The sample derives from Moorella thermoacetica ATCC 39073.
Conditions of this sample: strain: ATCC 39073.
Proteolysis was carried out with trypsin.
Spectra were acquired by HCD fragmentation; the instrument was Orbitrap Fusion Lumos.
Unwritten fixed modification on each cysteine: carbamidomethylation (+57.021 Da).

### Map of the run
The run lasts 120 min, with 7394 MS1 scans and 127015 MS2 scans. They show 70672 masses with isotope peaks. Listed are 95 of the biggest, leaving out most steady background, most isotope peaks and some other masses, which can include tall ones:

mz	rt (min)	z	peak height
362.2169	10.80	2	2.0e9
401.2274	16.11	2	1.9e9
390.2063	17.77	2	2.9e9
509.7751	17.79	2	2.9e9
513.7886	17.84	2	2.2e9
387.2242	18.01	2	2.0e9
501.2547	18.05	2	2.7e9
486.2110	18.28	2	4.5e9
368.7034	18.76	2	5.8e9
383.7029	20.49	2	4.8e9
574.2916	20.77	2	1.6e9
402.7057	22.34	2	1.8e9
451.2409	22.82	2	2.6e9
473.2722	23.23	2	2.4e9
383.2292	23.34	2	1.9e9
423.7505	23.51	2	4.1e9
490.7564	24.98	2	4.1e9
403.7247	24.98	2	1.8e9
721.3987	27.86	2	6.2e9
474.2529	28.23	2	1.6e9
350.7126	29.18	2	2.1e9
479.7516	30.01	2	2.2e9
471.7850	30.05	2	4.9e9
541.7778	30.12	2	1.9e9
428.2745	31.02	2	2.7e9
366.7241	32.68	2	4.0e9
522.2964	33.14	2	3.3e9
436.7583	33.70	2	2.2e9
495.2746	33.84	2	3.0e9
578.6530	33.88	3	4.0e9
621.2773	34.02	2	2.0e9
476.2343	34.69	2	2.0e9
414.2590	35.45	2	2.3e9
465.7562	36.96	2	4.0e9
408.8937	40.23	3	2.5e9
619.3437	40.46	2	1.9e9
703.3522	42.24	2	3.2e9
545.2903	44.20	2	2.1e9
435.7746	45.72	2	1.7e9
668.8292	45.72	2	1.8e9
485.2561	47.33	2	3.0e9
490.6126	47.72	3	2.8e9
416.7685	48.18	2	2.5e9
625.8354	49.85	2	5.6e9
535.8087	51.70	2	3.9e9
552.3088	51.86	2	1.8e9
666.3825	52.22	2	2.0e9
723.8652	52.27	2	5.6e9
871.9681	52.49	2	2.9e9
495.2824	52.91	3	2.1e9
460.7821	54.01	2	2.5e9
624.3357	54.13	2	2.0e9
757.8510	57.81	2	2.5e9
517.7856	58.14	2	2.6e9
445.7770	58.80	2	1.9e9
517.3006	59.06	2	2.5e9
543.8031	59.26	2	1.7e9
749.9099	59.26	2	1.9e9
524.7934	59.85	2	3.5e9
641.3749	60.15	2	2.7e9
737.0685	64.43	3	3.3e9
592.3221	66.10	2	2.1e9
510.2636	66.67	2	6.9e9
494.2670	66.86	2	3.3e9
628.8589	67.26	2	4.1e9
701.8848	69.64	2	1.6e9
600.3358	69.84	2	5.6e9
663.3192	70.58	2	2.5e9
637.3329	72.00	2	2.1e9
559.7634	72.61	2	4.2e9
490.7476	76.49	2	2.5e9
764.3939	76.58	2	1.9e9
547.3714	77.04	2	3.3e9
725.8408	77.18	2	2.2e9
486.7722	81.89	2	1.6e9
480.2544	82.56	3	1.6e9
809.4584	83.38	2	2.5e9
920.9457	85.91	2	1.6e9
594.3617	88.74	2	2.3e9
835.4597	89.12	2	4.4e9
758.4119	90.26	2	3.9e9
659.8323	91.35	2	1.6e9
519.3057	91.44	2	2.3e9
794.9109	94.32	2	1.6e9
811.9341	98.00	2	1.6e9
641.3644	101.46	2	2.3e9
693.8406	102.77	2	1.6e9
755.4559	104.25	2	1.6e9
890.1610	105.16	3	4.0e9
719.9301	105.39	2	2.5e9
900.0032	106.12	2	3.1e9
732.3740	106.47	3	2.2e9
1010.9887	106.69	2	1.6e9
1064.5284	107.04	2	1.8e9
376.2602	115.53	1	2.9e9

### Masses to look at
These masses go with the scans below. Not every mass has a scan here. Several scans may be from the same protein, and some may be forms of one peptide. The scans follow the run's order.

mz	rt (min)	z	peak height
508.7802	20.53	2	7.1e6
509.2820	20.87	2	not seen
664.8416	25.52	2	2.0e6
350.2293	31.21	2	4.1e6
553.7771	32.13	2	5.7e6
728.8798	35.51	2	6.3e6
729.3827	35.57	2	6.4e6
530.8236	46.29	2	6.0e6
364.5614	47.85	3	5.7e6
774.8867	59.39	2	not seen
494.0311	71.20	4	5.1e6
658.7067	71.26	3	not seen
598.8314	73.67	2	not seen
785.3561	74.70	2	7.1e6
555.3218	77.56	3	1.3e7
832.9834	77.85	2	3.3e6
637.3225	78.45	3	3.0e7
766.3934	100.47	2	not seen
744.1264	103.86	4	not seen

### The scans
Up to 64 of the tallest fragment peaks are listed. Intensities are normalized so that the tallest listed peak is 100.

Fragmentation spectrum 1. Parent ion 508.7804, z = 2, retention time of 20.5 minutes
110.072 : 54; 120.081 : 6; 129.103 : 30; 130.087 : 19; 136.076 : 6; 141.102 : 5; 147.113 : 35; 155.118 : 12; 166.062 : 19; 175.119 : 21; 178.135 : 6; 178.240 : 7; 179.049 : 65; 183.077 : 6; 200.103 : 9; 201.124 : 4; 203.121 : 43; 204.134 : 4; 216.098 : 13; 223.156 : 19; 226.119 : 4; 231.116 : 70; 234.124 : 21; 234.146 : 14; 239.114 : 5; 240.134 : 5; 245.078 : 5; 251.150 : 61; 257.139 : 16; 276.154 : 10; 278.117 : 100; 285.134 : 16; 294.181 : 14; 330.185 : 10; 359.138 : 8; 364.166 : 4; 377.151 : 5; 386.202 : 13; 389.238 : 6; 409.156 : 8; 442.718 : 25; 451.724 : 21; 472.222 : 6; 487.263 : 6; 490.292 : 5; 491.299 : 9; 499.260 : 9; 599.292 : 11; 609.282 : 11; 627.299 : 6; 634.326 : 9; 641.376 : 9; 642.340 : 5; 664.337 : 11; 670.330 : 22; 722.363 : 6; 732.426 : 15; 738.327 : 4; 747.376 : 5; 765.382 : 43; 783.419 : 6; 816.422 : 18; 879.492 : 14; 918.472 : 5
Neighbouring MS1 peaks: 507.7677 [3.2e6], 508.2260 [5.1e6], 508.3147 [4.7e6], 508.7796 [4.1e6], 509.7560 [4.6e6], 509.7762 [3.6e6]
Peak annotations: 147.113 (y1); 234.146 (y2); 732.426 (y8); 879.492 (y9); 285.134 (b2); 599.292 (b6); 670.330 (b7); 783.419 (b8); 129.103 (y1-18); 130.087 (y1-17); 257.139 (a2); 642.340 (a7); 110.072 (imm H); 120.081 (imm F)
Candidates:
- HFGSVAAISK (0.99)

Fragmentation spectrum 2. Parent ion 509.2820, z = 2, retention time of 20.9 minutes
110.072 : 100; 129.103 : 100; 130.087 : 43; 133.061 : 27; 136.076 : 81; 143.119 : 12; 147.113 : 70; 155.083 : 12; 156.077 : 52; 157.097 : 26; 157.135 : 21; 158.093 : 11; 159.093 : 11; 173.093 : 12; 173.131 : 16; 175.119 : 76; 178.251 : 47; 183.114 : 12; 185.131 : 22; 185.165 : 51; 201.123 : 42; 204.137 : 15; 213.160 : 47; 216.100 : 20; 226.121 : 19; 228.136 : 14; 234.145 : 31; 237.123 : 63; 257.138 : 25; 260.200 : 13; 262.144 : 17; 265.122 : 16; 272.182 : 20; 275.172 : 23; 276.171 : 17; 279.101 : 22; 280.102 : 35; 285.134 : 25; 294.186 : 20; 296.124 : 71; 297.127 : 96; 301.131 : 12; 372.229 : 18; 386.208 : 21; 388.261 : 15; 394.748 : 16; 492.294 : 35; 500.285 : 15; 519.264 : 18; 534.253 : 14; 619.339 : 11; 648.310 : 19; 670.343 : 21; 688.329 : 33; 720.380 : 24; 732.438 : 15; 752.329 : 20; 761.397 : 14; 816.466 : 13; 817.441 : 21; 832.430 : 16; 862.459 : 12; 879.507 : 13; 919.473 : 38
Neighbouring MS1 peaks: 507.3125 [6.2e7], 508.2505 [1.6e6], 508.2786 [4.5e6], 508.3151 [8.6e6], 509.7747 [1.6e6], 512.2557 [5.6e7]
Peak annotations: 147.113 (y1); 234.145 (y2); 732.438 (y8); 879.507 (y9); 285.134 (b2); 670.343 (b7); 129.103 (y1-18); 130.087 (y1-17); 862.459 (y9-17); 257.138 (a2); 110.072 (imm H)
Candidates:
- HFGSVAAISK at M+1 (0.99)

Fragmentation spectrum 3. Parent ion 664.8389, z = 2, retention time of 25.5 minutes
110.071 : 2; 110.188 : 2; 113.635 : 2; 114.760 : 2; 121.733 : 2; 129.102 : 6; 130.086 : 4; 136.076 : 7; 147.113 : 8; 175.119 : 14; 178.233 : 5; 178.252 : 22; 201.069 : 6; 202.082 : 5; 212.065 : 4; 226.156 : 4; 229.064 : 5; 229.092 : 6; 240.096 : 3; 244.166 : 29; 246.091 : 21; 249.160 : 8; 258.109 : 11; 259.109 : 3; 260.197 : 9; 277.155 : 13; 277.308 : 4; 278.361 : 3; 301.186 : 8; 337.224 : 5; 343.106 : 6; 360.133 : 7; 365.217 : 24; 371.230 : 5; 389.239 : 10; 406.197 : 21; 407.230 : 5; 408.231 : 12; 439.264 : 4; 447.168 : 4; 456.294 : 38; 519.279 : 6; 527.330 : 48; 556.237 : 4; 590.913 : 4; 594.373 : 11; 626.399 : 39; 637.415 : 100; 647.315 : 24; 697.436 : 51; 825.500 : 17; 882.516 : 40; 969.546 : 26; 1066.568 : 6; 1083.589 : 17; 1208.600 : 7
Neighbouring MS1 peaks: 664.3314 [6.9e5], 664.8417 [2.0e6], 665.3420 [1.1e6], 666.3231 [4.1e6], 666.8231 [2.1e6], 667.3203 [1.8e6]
Peak annotations: 175.119 (y1); 456.294 (y4); 527.330 (y5); 626.399 (y6); 697.436 (y7); 825.500 (y8); 882.516 (y9); 969.546 (y10); 1083.589 (y11); 246.091 (b2); 360.133 (b3); 447.168 (b4); 439.264 (y4-17); 1066.568 (y11-17); 229.064 (b2-17); 343.106 (b3-17); 202.082 (internal NS); 229.092 (internal NN)
Candidates:
- MNNSGQAVAPLAR (0.99)

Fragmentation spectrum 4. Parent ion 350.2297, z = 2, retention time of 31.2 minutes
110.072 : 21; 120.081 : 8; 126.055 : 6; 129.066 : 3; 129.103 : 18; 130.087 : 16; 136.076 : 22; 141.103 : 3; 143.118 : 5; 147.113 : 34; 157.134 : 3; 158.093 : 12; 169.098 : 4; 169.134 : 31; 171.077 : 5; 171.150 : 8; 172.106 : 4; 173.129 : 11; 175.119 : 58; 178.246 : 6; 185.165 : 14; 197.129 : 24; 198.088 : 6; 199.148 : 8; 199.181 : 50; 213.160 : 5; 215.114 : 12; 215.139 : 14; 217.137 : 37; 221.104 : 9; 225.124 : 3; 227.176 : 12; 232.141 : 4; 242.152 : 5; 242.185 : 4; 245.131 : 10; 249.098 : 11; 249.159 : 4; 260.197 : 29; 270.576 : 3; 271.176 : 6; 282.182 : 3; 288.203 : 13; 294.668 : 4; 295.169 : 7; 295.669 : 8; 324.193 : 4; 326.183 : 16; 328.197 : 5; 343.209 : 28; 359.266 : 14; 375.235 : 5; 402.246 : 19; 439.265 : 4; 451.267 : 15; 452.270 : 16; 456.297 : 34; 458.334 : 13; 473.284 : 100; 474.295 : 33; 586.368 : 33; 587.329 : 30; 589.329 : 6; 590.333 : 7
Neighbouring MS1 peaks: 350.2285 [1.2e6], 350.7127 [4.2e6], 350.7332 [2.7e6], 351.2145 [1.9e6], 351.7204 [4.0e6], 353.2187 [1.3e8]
Peak annotations: 175.119 (y1); 232.141 (y2); 402.246 (y4); 473.284 (y5); 586.368 (y6); 227.176 (b2); 158.093 (y1-17); 215.114 (y2-17); 328.197 (y3-17); 199.181 (a2); 242.152 (internal LAG)
Candidates:
- ILAGLGR (0.90)

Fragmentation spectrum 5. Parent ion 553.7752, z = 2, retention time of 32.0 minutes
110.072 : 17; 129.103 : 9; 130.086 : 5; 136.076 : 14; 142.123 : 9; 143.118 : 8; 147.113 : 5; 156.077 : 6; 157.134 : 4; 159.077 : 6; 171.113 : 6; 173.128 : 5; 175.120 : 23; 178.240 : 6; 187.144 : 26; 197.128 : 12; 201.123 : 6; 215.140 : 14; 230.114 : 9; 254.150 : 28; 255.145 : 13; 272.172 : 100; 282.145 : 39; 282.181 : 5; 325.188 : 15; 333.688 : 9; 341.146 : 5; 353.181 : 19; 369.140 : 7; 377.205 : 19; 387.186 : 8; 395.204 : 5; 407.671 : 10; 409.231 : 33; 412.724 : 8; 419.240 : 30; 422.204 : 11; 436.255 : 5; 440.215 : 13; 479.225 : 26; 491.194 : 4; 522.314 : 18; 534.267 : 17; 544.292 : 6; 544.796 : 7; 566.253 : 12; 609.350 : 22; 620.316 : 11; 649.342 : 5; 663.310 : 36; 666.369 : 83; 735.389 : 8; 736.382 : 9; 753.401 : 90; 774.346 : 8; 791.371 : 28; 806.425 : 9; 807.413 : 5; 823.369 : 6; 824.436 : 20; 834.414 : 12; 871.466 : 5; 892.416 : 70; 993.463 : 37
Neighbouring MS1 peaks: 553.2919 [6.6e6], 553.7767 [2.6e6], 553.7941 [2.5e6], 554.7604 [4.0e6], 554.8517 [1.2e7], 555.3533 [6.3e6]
Peak annotations: 175.120 (y1); 272.172 (y2); 419.240 (y3); 534.267 (y4); 663.310 (y5); 791.371 (y6); 892.416 (y7); 993.463 (y8); 215.140 (b2); 255.145 (y2-17); 774.346 (y6-17); 387.186 (y6-18^2); 197.128 (b2-18); 187.144 (a2)
Candidates:
- ITTQEDFPR (0.90)

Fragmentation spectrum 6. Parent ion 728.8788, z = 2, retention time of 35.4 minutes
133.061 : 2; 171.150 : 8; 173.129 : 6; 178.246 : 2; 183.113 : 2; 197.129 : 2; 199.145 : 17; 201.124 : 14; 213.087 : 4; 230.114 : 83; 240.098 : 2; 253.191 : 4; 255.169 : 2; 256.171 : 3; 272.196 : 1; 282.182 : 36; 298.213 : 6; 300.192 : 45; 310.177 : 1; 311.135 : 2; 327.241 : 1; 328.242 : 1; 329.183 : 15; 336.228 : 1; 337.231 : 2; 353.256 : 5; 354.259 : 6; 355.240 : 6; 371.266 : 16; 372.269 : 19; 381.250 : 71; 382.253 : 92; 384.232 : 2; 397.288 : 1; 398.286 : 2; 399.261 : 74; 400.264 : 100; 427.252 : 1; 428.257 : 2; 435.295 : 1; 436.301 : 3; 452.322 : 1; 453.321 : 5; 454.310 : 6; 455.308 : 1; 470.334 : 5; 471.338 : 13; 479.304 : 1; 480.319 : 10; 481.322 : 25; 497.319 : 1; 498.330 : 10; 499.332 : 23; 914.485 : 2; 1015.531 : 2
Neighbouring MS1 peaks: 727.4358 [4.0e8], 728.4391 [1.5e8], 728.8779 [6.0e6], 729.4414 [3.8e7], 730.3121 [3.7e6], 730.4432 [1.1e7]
Peak annotations: 914.485 (y9); 1015.531 (y10); 240.098 (b2-18); 311.135 (b3-18); 230.114 (a2)
Candidates:
- EQALTGQGLVGNNR (0.60)

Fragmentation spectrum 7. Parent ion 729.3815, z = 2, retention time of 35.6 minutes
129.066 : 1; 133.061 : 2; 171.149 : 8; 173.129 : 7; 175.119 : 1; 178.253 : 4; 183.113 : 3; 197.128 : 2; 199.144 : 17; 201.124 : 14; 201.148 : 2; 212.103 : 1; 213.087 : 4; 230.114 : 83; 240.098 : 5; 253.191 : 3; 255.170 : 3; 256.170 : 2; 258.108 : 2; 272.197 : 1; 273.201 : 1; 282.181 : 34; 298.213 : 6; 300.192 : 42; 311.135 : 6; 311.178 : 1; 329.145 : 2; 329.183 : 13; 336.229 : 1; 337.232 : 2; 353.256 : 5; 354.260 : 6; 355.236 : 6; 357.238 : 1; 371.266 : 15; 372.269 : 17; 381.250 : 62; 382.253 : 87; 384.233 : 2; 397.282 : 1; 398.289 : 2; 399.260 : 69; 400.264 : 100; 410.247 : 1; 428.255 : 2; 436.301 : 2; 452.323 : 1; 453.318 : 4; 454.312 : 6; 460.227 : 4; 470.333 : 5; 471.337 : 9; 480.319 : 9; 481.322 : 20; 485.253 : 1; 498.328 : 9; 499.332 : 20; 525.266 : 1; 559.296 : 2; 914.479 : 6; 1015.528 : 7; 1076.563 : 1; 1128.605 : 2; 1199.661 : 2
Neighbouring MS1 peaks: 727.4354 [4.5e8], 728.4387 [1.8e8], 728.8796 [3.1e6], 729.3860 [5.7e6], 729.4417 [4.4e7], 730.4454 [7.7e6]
Peak annotations: 175.119 (y1); 460.227 (y4); 559.296 (y5); 914.479 (y9); 1015.528 (y10); 1128.605 (y11); 1199.661 (y12); 258.108 (b2); 329.145 (b3); 240.098 (b2-18); 311.135 (b3-18); 525.266 (b5-18); 230.114 (a2)
Candidates:
- EQALTGQGLVGNNR at M+1 (0.65)

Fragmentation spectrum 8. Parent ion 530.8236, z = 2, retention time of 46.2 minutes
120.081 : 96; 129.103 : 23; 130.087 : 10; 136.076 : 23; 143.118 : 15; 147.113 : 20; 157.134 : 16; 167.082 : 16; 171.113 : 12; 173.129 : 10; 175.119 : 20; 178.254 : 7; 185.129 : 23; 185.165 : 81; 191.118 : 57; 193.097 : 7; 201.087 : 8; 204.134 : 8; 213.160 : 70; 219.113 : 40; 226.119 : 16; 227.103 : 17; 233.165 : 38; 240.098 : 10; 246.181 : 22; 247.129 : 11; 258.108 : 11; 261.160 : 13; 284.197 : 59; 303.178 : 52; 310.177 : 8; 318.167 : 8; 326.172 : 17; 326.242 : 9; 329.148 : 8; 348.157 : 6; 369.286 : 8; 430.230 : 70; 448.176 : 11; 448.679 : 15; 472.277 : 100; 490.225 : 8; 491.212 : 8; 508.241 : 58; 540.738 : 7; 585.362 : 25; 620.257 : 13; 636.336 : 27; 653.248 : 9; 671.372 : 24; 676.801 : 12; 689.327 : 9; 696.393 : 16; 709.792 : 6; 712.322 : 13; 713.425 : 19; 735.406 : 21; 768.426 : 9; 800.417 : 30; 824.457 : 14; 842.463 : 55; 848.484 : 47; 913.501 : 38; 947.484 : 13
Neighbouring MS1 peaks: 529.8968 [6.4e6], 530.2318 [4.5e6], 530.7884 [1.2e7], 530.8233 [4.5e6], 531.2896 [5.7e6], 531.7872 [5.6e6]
Peak annotations: 508.241 (y4); 636.336 (y5); 735.406 (y6); 848.484 (y7); 213.160 (b2); 326.242 (b3); 490.225 (y4-18); 491.212 (y4-17); 185.165 (a2); 136.076 (imm Y)
Candidates:
- VLLVKPQTY (0.98)

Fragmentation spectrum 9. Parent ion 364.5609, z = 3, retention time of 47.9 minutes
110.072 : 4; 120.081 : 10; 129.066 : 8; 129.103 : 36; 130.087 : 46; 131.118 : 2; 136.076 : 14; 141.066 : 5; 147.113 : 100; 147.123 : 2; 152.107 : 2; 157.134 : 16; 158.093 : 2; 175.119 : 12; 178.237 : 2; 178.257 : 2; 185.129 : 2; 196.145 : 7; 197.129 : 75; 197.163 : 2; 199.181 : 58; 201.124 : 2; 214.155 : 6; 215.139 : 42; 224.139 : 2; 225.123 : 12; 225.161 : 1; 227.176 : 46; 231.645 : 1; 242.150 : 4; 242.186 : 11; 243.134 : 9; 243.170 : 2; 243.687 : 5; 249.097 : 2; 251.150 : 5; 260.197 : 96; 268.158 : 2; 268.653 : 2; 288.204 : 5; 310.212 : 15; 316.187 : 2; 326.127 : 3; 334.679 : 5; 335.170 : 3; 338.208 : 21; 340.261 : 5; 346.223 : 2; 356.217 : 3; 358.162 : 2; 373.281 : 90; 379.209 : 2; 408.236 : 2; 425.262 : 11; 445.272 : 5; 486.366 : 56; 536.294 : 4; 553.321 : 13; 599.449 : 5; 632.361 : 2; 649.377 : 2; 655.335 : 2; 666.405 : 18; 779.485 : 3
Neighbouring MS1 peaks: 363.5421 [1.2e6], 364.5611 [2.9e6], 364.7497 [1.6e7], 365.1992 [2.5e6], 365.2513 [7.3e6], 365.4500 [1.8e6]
Peak annotations: 175.119 (y1); 288.204 (y2); 425.262 (y3); 553.321 (y4); 666.405 (y5); 779.485 (y6); 185.129 (b2); 158.093 (y1-17); 408.236 (y3-17); 536.294 (y4-17); 268.653 (y4-17^2); 649.377 (y5-17); 157.134 (a2); 110.072 (imm H)
Candidates:
- ALQILQHLR (0.90)

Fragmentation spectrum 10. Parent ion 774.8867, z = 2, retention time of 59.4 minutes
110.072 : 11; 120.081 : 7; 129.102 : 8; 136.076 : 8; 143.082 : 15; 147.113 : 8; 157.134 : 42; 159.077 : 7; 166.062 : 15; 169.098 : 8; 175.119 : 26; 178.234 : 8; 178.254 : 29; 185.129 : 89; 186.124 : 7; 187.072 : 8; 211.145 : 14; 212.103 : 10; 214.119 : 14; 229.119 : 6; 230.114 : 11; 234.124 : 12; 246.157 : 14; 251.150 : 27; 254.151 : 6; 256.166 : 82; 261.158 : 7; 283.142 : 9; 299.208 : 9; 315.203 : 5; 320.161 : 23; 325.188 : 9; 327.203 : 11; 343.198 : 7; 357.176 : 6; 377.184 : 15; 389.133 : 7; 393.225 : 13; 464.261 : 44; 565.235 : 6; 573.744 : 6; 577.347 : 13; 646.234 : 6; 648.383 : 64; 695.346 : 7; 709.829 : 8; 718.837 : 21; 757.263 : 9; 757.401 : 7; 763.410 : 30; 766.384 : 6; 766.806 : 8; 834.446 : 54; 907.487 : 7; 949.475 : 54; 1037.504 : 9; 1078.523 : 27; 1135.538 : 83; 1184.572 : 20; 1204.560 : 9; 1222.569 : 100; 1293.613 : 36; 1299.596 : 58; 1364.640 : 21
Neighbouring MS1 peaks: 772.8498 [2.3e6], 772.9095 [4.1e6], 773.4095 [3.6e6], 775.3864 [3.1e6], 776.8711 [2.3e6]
Peak annotations: 175.119 (y1); 246.157 (y2); 393.225 (y3); 464.261 (y4); 577.347 (y5); 648.383 (y6); 763.410 (y7); 834.446 (y8); 949.475 (y9); 1078.523 (y10); 1135.538 (y11); 1222.569 (y12); 1293.613 (y13); 1364.640 (y14); 185.129 (b2); 256.166 (b3); 327.203 (b4); 1204.560 (y12-18); 709.829 (y15-17^2); 157.134 (a2); 299.208 (a4); 143.082 (internal AA); 159.077 (internal AS); 187.072 (internal GE); 212.103 (internal AAS-18); 214.119 (internal AAA); 230.114 (internal AAS); 389.133 (internal SGED); 120.081 (imm F)
Candidates:
- LAAASGEDADAIAFAR (0.99)

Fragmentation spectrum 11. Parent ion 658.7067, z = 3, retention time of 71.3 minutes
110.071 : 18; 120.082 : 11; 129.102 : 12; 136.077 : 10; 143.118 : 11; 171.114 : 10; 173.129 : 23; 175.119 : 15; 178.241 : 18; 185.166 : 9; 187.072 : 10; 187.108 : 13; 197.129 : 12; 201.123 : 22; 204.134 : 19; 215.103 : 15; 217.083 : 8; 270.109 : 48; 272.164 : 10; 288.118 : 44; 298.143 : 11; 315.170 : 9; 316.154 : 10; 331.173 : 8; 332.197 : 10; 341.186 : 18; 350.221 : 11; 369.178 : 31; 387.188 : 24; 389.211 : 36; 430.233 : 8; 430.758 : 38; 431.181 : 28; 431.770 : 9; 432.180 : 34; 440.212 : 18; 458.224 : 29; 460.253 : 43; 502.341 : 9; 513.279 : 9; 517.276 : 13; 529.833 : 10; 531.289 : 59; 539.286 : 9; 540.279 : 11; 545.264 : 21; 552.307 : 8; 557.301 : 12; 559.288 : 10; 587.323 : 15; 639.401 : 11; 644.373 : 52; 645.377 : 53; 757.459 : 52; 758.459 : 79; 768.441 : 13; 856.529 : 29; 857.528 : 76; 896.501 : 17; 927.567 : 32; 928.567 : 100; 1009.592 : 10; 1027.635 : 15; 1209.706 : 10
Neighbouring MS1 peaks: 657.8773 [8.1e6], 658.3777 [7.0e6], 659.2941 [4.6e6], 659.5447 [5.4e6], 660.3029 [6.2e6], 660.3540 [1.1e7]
Peak annotations: 175.119 (y1); 502.341 (y4); 639.401 (y5); 768.441 (y6); 896.501 (y7); 1009.592 (y8); 1209.706 (y10); 587.323 (y15^3); 350.221 (b3); 185.166 (a2); 110.071 (imm H)
Candidates:
- LVHENAVSLLQEHLLTR at M+2 (0.90)

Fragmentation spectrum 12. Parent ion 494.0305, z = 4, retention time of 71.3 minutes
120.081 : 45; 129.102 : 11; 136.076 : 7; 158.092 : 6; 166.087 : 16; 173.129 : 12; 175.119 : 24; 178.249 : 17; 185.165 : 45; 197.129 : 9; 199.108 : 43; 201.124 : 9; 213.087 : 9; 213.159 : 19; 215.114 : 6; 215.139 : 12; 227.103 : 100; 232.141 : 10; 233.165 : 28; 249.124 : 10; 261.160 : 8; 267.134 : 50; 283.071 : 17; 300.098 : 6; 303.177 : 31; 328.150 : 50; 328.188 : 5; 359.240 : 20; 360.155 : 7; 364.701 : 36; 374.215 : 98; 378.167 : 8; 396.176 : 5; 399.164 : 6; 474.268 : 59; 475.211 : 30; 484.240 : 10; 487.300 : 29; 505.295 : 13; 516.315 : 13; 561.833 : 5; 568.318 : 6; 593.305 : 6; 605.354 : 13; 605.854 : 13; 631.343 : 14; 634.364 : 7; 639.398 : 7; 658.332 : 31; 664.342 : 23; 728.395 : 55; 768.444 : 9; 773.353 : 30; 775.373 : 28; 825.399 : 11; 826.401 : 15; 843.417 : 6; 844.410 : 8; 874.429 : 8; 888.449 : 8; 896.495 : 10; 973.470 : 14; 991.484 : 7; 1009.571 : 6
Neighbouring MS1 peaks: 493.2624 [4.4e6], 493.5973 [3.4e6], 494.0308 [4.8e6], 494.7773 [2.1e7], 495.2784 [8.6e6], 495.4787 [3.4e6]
Peak annotations: 175.119 (y1); 639.398 (y5); 768.444 (y6); 896.495 (y7); 1009.571 (y8); 505.295 (y8^2); 561.833 (y9^2); 605.354 (y10^2); 213.159 (b2); 593.305 (b5); 664.342 (b6); 158.092 (y1-17); 185.165 (a2); 605.854 (y10^2 M+1)
Candidates:
- LVHENAVSLLQEHLLTR at M+1 (0.90)

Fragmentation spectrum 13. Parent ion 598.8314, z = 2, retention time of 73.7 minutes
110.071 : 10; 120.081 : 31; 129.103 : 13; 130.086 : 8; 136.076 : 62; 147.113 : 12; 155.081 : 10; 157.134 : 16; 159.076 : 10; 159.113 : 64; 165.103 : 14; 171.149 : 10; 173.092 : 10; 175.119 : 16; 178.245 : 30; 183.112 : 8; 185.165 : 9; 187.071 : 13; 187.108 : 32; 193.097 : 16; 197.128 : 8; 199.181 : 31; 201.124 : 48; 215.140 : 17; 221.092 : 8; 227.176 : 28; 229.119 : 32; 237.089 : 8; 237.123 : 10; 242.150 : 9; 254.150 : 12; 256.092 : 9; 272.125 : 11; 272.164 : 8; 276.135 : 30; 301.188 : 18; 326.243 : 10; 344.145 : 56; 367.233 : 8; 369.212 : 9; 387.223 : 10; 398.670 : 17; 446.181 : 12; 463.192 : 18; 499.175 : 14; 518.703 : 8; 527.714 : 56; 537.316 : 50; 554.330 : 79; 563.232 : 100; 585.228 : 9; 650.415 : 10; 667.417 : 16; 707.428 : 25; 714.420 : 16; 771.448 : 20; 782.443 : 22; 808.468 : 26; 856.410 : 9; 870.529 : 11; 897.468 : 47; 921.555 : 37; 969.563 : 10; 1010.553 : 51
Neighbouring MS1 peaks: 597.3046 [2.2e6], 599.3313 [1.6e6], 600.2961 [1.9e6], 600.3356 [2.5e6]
Peak annotations: 147.113 (y1); 301.188 (y3); 554.330 (y6); 667.417 (y7); 782.443 (y8); 897.468 (y9); 1010.553 (y10); 187.108 (b2); 129.103 (y1-18); 130.086 (y1-17); 159.113 (a2); 254.150 (internal PGV); 344.145 (internal LDD); 367.233 (internal IPGV)
Candidates:
- SVLDDIPGVGPK (0.99)

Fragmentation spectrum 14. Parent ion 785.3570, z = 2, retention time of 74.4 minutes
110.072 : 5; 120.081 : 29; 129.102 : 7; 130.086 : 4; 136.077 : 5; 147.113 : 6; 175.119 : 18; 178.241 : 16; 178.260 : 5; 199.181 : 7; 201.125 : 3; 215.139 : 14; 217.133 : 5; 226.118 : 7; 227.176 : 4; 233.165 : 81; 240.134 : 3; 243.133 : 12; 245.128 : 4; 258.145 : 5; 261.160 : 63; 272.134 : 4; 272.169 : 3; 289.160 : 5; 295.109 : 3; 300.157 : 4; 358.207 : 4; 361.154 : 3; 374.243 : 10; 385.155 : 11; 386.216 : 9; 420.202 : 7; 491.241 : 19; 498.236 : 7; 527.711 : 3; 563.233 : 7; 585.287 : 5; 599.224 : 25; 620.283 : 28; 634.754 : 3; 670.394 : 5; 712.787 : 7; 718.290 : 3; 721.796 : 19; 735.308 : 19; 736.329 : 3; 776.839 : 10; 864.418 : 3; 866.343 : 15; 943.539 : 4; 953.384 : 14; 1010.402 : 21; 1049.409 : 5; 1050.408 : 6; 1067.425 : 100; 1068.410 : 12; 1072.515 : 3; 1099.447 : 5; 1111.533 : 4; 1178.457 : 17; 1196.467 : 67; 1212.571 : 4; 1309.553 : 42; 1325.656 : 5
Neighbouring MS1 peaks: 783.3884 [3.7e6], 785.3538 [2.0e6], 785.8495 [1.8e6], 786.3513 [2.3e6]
Peak annotations: 175.119 (y1); 289.160 (y2); 420.202 (y3); 491.241 (y4); 620.283 (y5); 735.308 (y6); 866.343 (y7); 953.384 (y8); 1010.402 (y9); 1067.425 (y10); 1196.467 (y11); 1309.553 (y12); 261.160 (b2); 374.243 (b3); 272.134 (y2-17); 1049.409 (y10-18); 1050.408 (y10-17); 1178.457 (y11-18); 233.165 (a2); 776.839 (precursor-17^2); 199.181 (internal LL-28); 215.139 (internal LE-28); 227.176 (internal LL); 243.133 (internal LE); 300.157 (internal LEG); 120.081 (imm F)
Candidates:
- FLLEGGSMDEAMNR (0.99)

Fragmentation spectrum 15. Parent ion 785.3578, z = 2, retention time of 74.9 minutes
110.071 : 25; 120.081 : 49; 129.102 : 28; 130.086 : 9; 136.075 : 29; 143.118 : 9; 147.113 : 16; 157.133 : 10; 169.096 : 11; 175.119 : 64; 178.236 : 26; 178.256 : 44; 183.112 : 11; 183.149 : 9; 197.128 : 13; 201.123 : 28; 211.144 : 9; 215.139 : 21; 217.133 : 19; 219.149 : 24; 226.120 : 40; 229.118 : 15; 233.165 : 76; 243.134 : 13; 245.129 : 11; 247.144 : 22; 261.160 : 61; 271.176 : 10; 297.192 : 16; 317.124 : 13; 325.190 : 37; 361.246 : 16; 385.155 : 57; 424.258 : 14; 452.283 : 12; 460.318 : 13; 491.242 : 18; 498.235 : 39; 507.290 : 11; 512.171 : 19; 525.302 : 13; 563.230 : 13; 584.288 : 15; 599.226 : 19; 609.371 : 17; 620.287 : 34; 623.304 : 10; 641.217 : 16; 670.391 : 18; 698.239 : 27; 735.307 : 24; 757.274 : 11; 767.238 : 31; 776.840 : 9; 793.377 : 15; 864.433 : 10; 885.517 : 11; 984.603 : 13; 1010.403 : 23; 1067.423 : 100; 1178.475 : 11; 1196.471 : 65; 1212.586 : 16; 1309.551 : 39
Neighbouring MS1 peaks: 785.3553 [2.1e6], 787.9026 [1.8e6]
Same precursor as scan 14. Shared peaks include that scan's y1, y4, y5, y6, y9, y10, y11 and y12.
Peak annotations: 175.119 (y1); 491.242 (y4); 620.287 (y5); 735.307 (y6); 1010.403 (y9); 1067.423 (y10); 1196.471 (y11); 1309.551 (y12); 261.160 (b2); 1178.475 (y11-18); 233.165 (a2); 776.840 (precursor-17^2); 120.081 (imm F)
Candidates:
- FLLEGGSMDEAMNR (0.99)

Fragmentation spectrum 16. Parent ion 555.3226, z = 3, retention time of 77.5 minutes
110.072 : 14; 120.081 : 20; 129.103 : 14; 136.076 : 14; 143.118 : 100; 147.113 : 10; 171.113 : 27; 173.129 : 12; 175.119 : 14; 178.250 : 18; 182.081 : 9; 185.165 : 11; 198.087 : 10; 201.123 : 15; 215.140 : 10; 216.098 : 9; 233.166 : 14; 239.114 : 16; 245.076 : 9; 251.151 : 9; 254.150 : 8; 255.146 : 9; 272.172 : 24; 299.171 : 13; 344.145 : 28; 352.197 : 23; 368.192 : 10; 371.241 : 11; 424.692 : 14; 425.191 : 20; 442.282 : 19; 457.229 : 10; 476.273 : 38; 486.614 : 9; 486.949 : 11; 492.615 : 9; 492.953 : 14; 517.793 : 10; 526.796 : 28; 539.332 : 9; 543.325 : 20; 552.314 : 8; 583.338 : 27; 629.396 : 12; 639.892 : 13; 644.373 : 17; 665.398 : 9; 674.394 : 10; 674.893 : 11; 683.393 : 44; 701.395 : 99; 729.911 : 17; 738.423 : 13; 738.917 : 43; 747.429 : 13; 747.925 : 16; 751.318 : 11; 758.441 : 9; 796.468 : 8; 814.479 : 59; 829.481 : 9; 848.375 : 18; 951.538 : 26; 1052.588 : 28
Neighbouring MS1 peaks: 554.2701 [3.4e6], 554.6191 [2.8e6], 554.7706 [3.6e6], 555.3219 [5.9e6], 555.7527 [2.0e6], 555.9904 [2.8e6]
Peak annotations: 175.119 (y1); 272.172 (y2); 371.241 (y3); 442.282 (y4); 543.325 (y5); 644.373 (y6); 701.395 (y7); 814.479 (y8); 951.538 (y9); 476.273 (y9^2); 1052.588 (y10); 526.796 (y10^2); 583.338 (y11^2); 683.393 (y13^2); 747.429 (y14^2); 171.113 (b2); 299.171 (b3); 255.146 (y2-17); 796.468 (y8-18); 517.793 (y10-18^2); 674.394 (y13-18^2); 738.423 (y14-18^2); 738.917 (y14-17^2); 368.192 (b4-18); 552.314 (b11-18^2); 143.118 (a2); 173.129 (internal SI-28); 198.087 (internal QS-18); 201.123 (internal SI); 215.140 (internal IT); 216.098 (internal QS); 239.114 (internal TH); 251.151 (internal HL); 352.197 (internal ITH); 110.072 (imm H); 674.893 (y13-18^2 M+1); 747.925 (y14^2 M+1)
Candidates:
- GLQSIITHLGTTAVPR (0.99)

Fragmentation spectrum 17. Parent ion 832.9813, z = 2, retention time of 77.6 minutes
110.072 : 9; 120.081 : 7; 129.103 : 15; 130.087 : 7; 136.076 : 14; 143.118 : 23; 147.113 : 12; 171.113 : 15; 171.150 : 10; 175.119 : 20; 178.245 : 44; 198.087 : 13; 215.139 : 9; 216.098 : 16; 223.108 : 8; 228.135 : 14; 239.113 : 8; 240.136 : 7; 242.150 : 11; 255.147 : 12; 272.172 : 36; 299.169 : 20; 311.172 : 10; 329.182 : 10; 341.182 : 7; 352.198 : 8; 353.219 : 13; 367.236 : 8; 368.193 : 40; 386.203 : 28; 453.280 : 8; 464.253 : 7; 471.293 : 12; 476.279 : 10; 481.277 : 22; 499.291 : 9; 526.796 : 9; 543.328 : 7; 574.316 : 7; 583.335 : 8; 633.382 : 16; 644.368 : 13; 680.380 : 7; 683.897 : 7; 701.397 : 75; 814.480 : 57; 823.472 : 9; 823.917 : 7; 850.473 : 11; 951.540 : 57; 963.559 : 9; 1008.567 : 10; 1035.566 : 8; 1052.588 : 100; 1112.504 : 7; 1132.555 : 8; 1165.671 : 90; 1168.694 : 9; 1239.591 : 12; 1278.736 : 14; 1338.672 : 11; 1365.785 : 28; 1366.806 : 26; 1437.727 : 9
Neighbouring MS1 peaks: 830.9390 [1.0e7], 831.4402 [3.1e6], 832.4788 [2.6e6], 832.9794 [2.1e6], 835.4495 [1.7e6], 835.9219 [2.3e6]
Peak annotations: 175.119 (y1); 272.172 (y2); 543.328 (y5); 644.368 (y6); 701.397 (y7); 814.480 (y8); 951.540 (y9); 476.279 (y9^2); 1052.588 (y10); 526.796 (y10^2); 1165.671 (y11); 583.335 (y11^2); 1278.736 (y12); 1365.785 (y13); 171.113 (b2); 299.169 (b3); 386.203 (b4); 499.291 (b5); 850.473 (b8); 963.559 (b9); 255.147 (y2-17); 1035.566 (y10-17); 368.193 (b4-18); 481.277 (b5-18); 143.118 (a2); 471.293 (a5); 823.472 (precursor-18^2); 198.087 (internal QS-18); 215.139 (internal IT); 216.098 (internal QS); 239.113 (internal TH); 242.150 (internal LQ); 311.172 (internal LQS-18); 329.182 (internal LQS); 352.198 (internal ITH); 110.072 (imm H)
Candidates:
- GLQSIITHLGTTAVPR at M+1 (0.99)

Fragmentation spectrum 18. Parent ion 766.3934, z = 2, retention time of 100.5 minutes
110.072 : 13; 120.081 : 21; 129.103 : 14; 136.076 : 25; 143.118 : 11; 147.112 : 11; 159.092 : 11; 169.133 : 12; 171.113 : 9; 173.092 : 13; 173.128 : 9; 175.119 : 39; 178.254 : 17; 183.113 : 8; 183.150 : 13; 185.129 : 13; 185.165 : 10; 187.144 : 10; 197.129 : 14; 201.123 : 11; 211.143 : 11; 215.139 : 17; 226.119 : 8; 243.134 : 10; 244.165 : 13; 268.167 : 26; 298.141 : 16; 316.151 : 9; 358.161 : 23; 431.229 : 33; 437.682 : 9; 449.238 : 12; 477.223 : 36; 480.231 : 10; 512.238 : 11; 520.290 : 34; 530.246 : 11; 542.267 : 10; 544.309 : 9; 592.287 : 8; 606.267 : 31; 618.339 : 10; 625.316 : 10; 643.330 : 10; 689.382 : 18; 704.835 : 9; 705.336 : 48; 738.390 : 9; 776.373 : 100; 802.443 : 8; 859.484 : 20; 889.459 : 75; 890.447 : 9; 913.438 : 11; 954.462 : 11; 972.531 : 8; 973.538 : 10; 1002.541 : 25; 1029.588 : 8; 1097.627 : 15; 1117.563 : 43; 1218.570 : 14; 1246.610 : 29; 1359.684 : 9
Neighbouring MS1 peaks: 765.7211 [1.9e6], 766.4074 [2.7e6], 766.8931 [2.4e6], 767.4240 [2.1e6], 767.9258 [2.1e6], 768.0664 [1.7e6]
Peak annotations: 175.119 (y1); 477.223 (y4); 606.267 (y5); 705.336 (y6); 776.373 (y7); 889.459 (y8); 1002.541 (y9); 1117.563 (y10); 1246.610 (y11); 1359.684 (y12); 173.092 (b2); 530.246 (b5); 643.330 (b6); 268.167 (b3-18); 512.238 (b5-18); 625.316 (b6-18); 143.118 (internal AV-28); 171.113 (internal AV); 185.129 (internal LA); 187.144 (internal TL-28); 197.129 (internal TL-18); 215.139 (internal TL); 243.134 (internal LE); 358.161 (internal LED)
Candidates:
- ATLEDLLAVEGMNR (0.99)

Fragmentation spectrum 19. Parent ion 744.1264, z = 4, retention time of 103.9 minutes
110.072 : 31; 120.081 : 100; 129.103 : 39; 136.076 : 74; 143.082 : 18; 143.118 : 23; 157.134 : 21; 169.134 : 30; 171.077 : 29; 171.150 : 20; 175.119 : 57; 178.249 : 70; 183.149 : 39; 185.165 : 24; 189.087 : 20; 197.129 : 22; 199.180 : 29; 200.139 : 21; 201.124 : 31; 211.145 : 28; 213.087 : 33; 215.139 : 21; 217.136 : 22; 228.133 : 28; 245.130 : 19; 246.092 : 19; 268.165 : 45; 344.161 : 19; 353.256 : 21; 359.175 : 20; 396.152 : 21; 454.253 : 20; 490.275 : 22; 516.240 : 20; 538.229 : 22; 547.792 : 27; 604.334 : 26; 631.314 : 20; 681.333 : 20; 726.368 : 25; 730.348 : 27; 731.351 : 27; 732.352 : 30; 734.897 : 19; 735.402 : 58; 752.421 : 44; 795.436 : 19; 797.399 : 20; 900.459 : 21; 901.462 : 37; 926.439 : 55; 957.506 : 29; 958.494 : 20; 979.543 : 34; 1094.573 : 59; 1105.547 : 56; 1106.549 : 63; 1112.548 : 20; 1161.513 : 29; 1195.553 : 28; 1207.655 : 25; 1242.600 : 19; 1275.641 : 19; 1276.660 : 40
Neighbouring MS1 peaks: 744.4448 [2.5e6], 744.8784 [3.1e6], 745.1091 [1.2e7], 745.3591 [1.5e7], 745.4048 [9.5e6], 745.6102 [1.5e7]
Peak annotations: 175.119 (y1); 454.253 (y4); 752.421 (y7); 979.543 (y10); 490.275 (y10^2); 1094.573 (y11); 547.792 (y11^2); 1207.655 (y12); 604.334 (y12^2); 901.462 (y25^3); 726.368 (y27^4); 143.082 (b2); 1195.553 (b11); 228.133 (internal GGL); 681.333 (internal PHFADL); 110.072 (imm H); 120.081 (imm F)
Candidates:
- AAEQDPHFADLPDFVLIDGGLGQLHAAR (0.90)

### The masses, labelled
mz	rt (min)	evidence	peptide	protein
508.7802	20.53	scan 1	HFGSVAAISK	uvrC
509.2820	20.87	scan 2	HFGSVAAISK at M+1	uvrC
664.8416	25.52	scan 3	MNNSGQAVAPLAR	pth
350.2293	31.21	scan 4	ILAGLGR	uvrC
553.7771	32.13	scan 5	ITTQEDFPR	uvrC
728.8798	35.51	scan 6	EQALTGQGLVGNNR (uncertain)	pth, if the peptide is right
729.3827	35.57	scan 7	EQALTGQGLVGNNR at M+1 (uncertain)	pth, if the peptide is right
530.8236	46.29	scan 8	VLLVKPQTY	pth
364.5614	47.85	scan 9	ALQILQHLR	uvrC
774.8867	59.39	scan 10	LAAASGEDADAIAFAR	uvrC
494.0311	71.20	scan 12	LVHENAVSLLQEHLLTR at M+1	uvrC
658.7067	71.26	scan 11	LVHENAVSLLQEHLLTR at M+2	uvrC
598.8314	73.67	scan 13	SVLDDIPGVGPK	uvrC
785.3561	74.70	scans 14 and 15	FLLEGGSMDEAMNR	pth
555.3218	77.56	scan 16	GLQSIITHLGTTAVPR	pth
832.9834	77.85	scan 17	GLQSIITHLGTTAVPR at M+1	pth
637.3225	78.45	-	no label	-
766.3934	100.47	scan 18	ATLEDLLAVEGMNR	uvrC
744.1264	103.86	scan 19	AAEQDPHFADLPDFVLIDGGLGQLHAAR	uvrC

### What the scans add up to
- Scans 1, 2, 4, 5, 9, 10, 11, 12, 13, 18 and 19: 9 peptides of UvrABC system protein C (uvrC, Q2RLU8). These scans cover residues 102-110, 240-255, 350-366, 451-478, 518-526, 548-559, 567-590 and 596-602 of its 613 residues.
- Scans 3, 8, 14, 15, 16 and 17: 4 peptides of Peptidyl-tRNA hydrolase (pth, Q2RMC1). These scans cover residues 59-80, 116-131 and 174-187 of its 190 residues. Scans 6 and 7 may belong here too.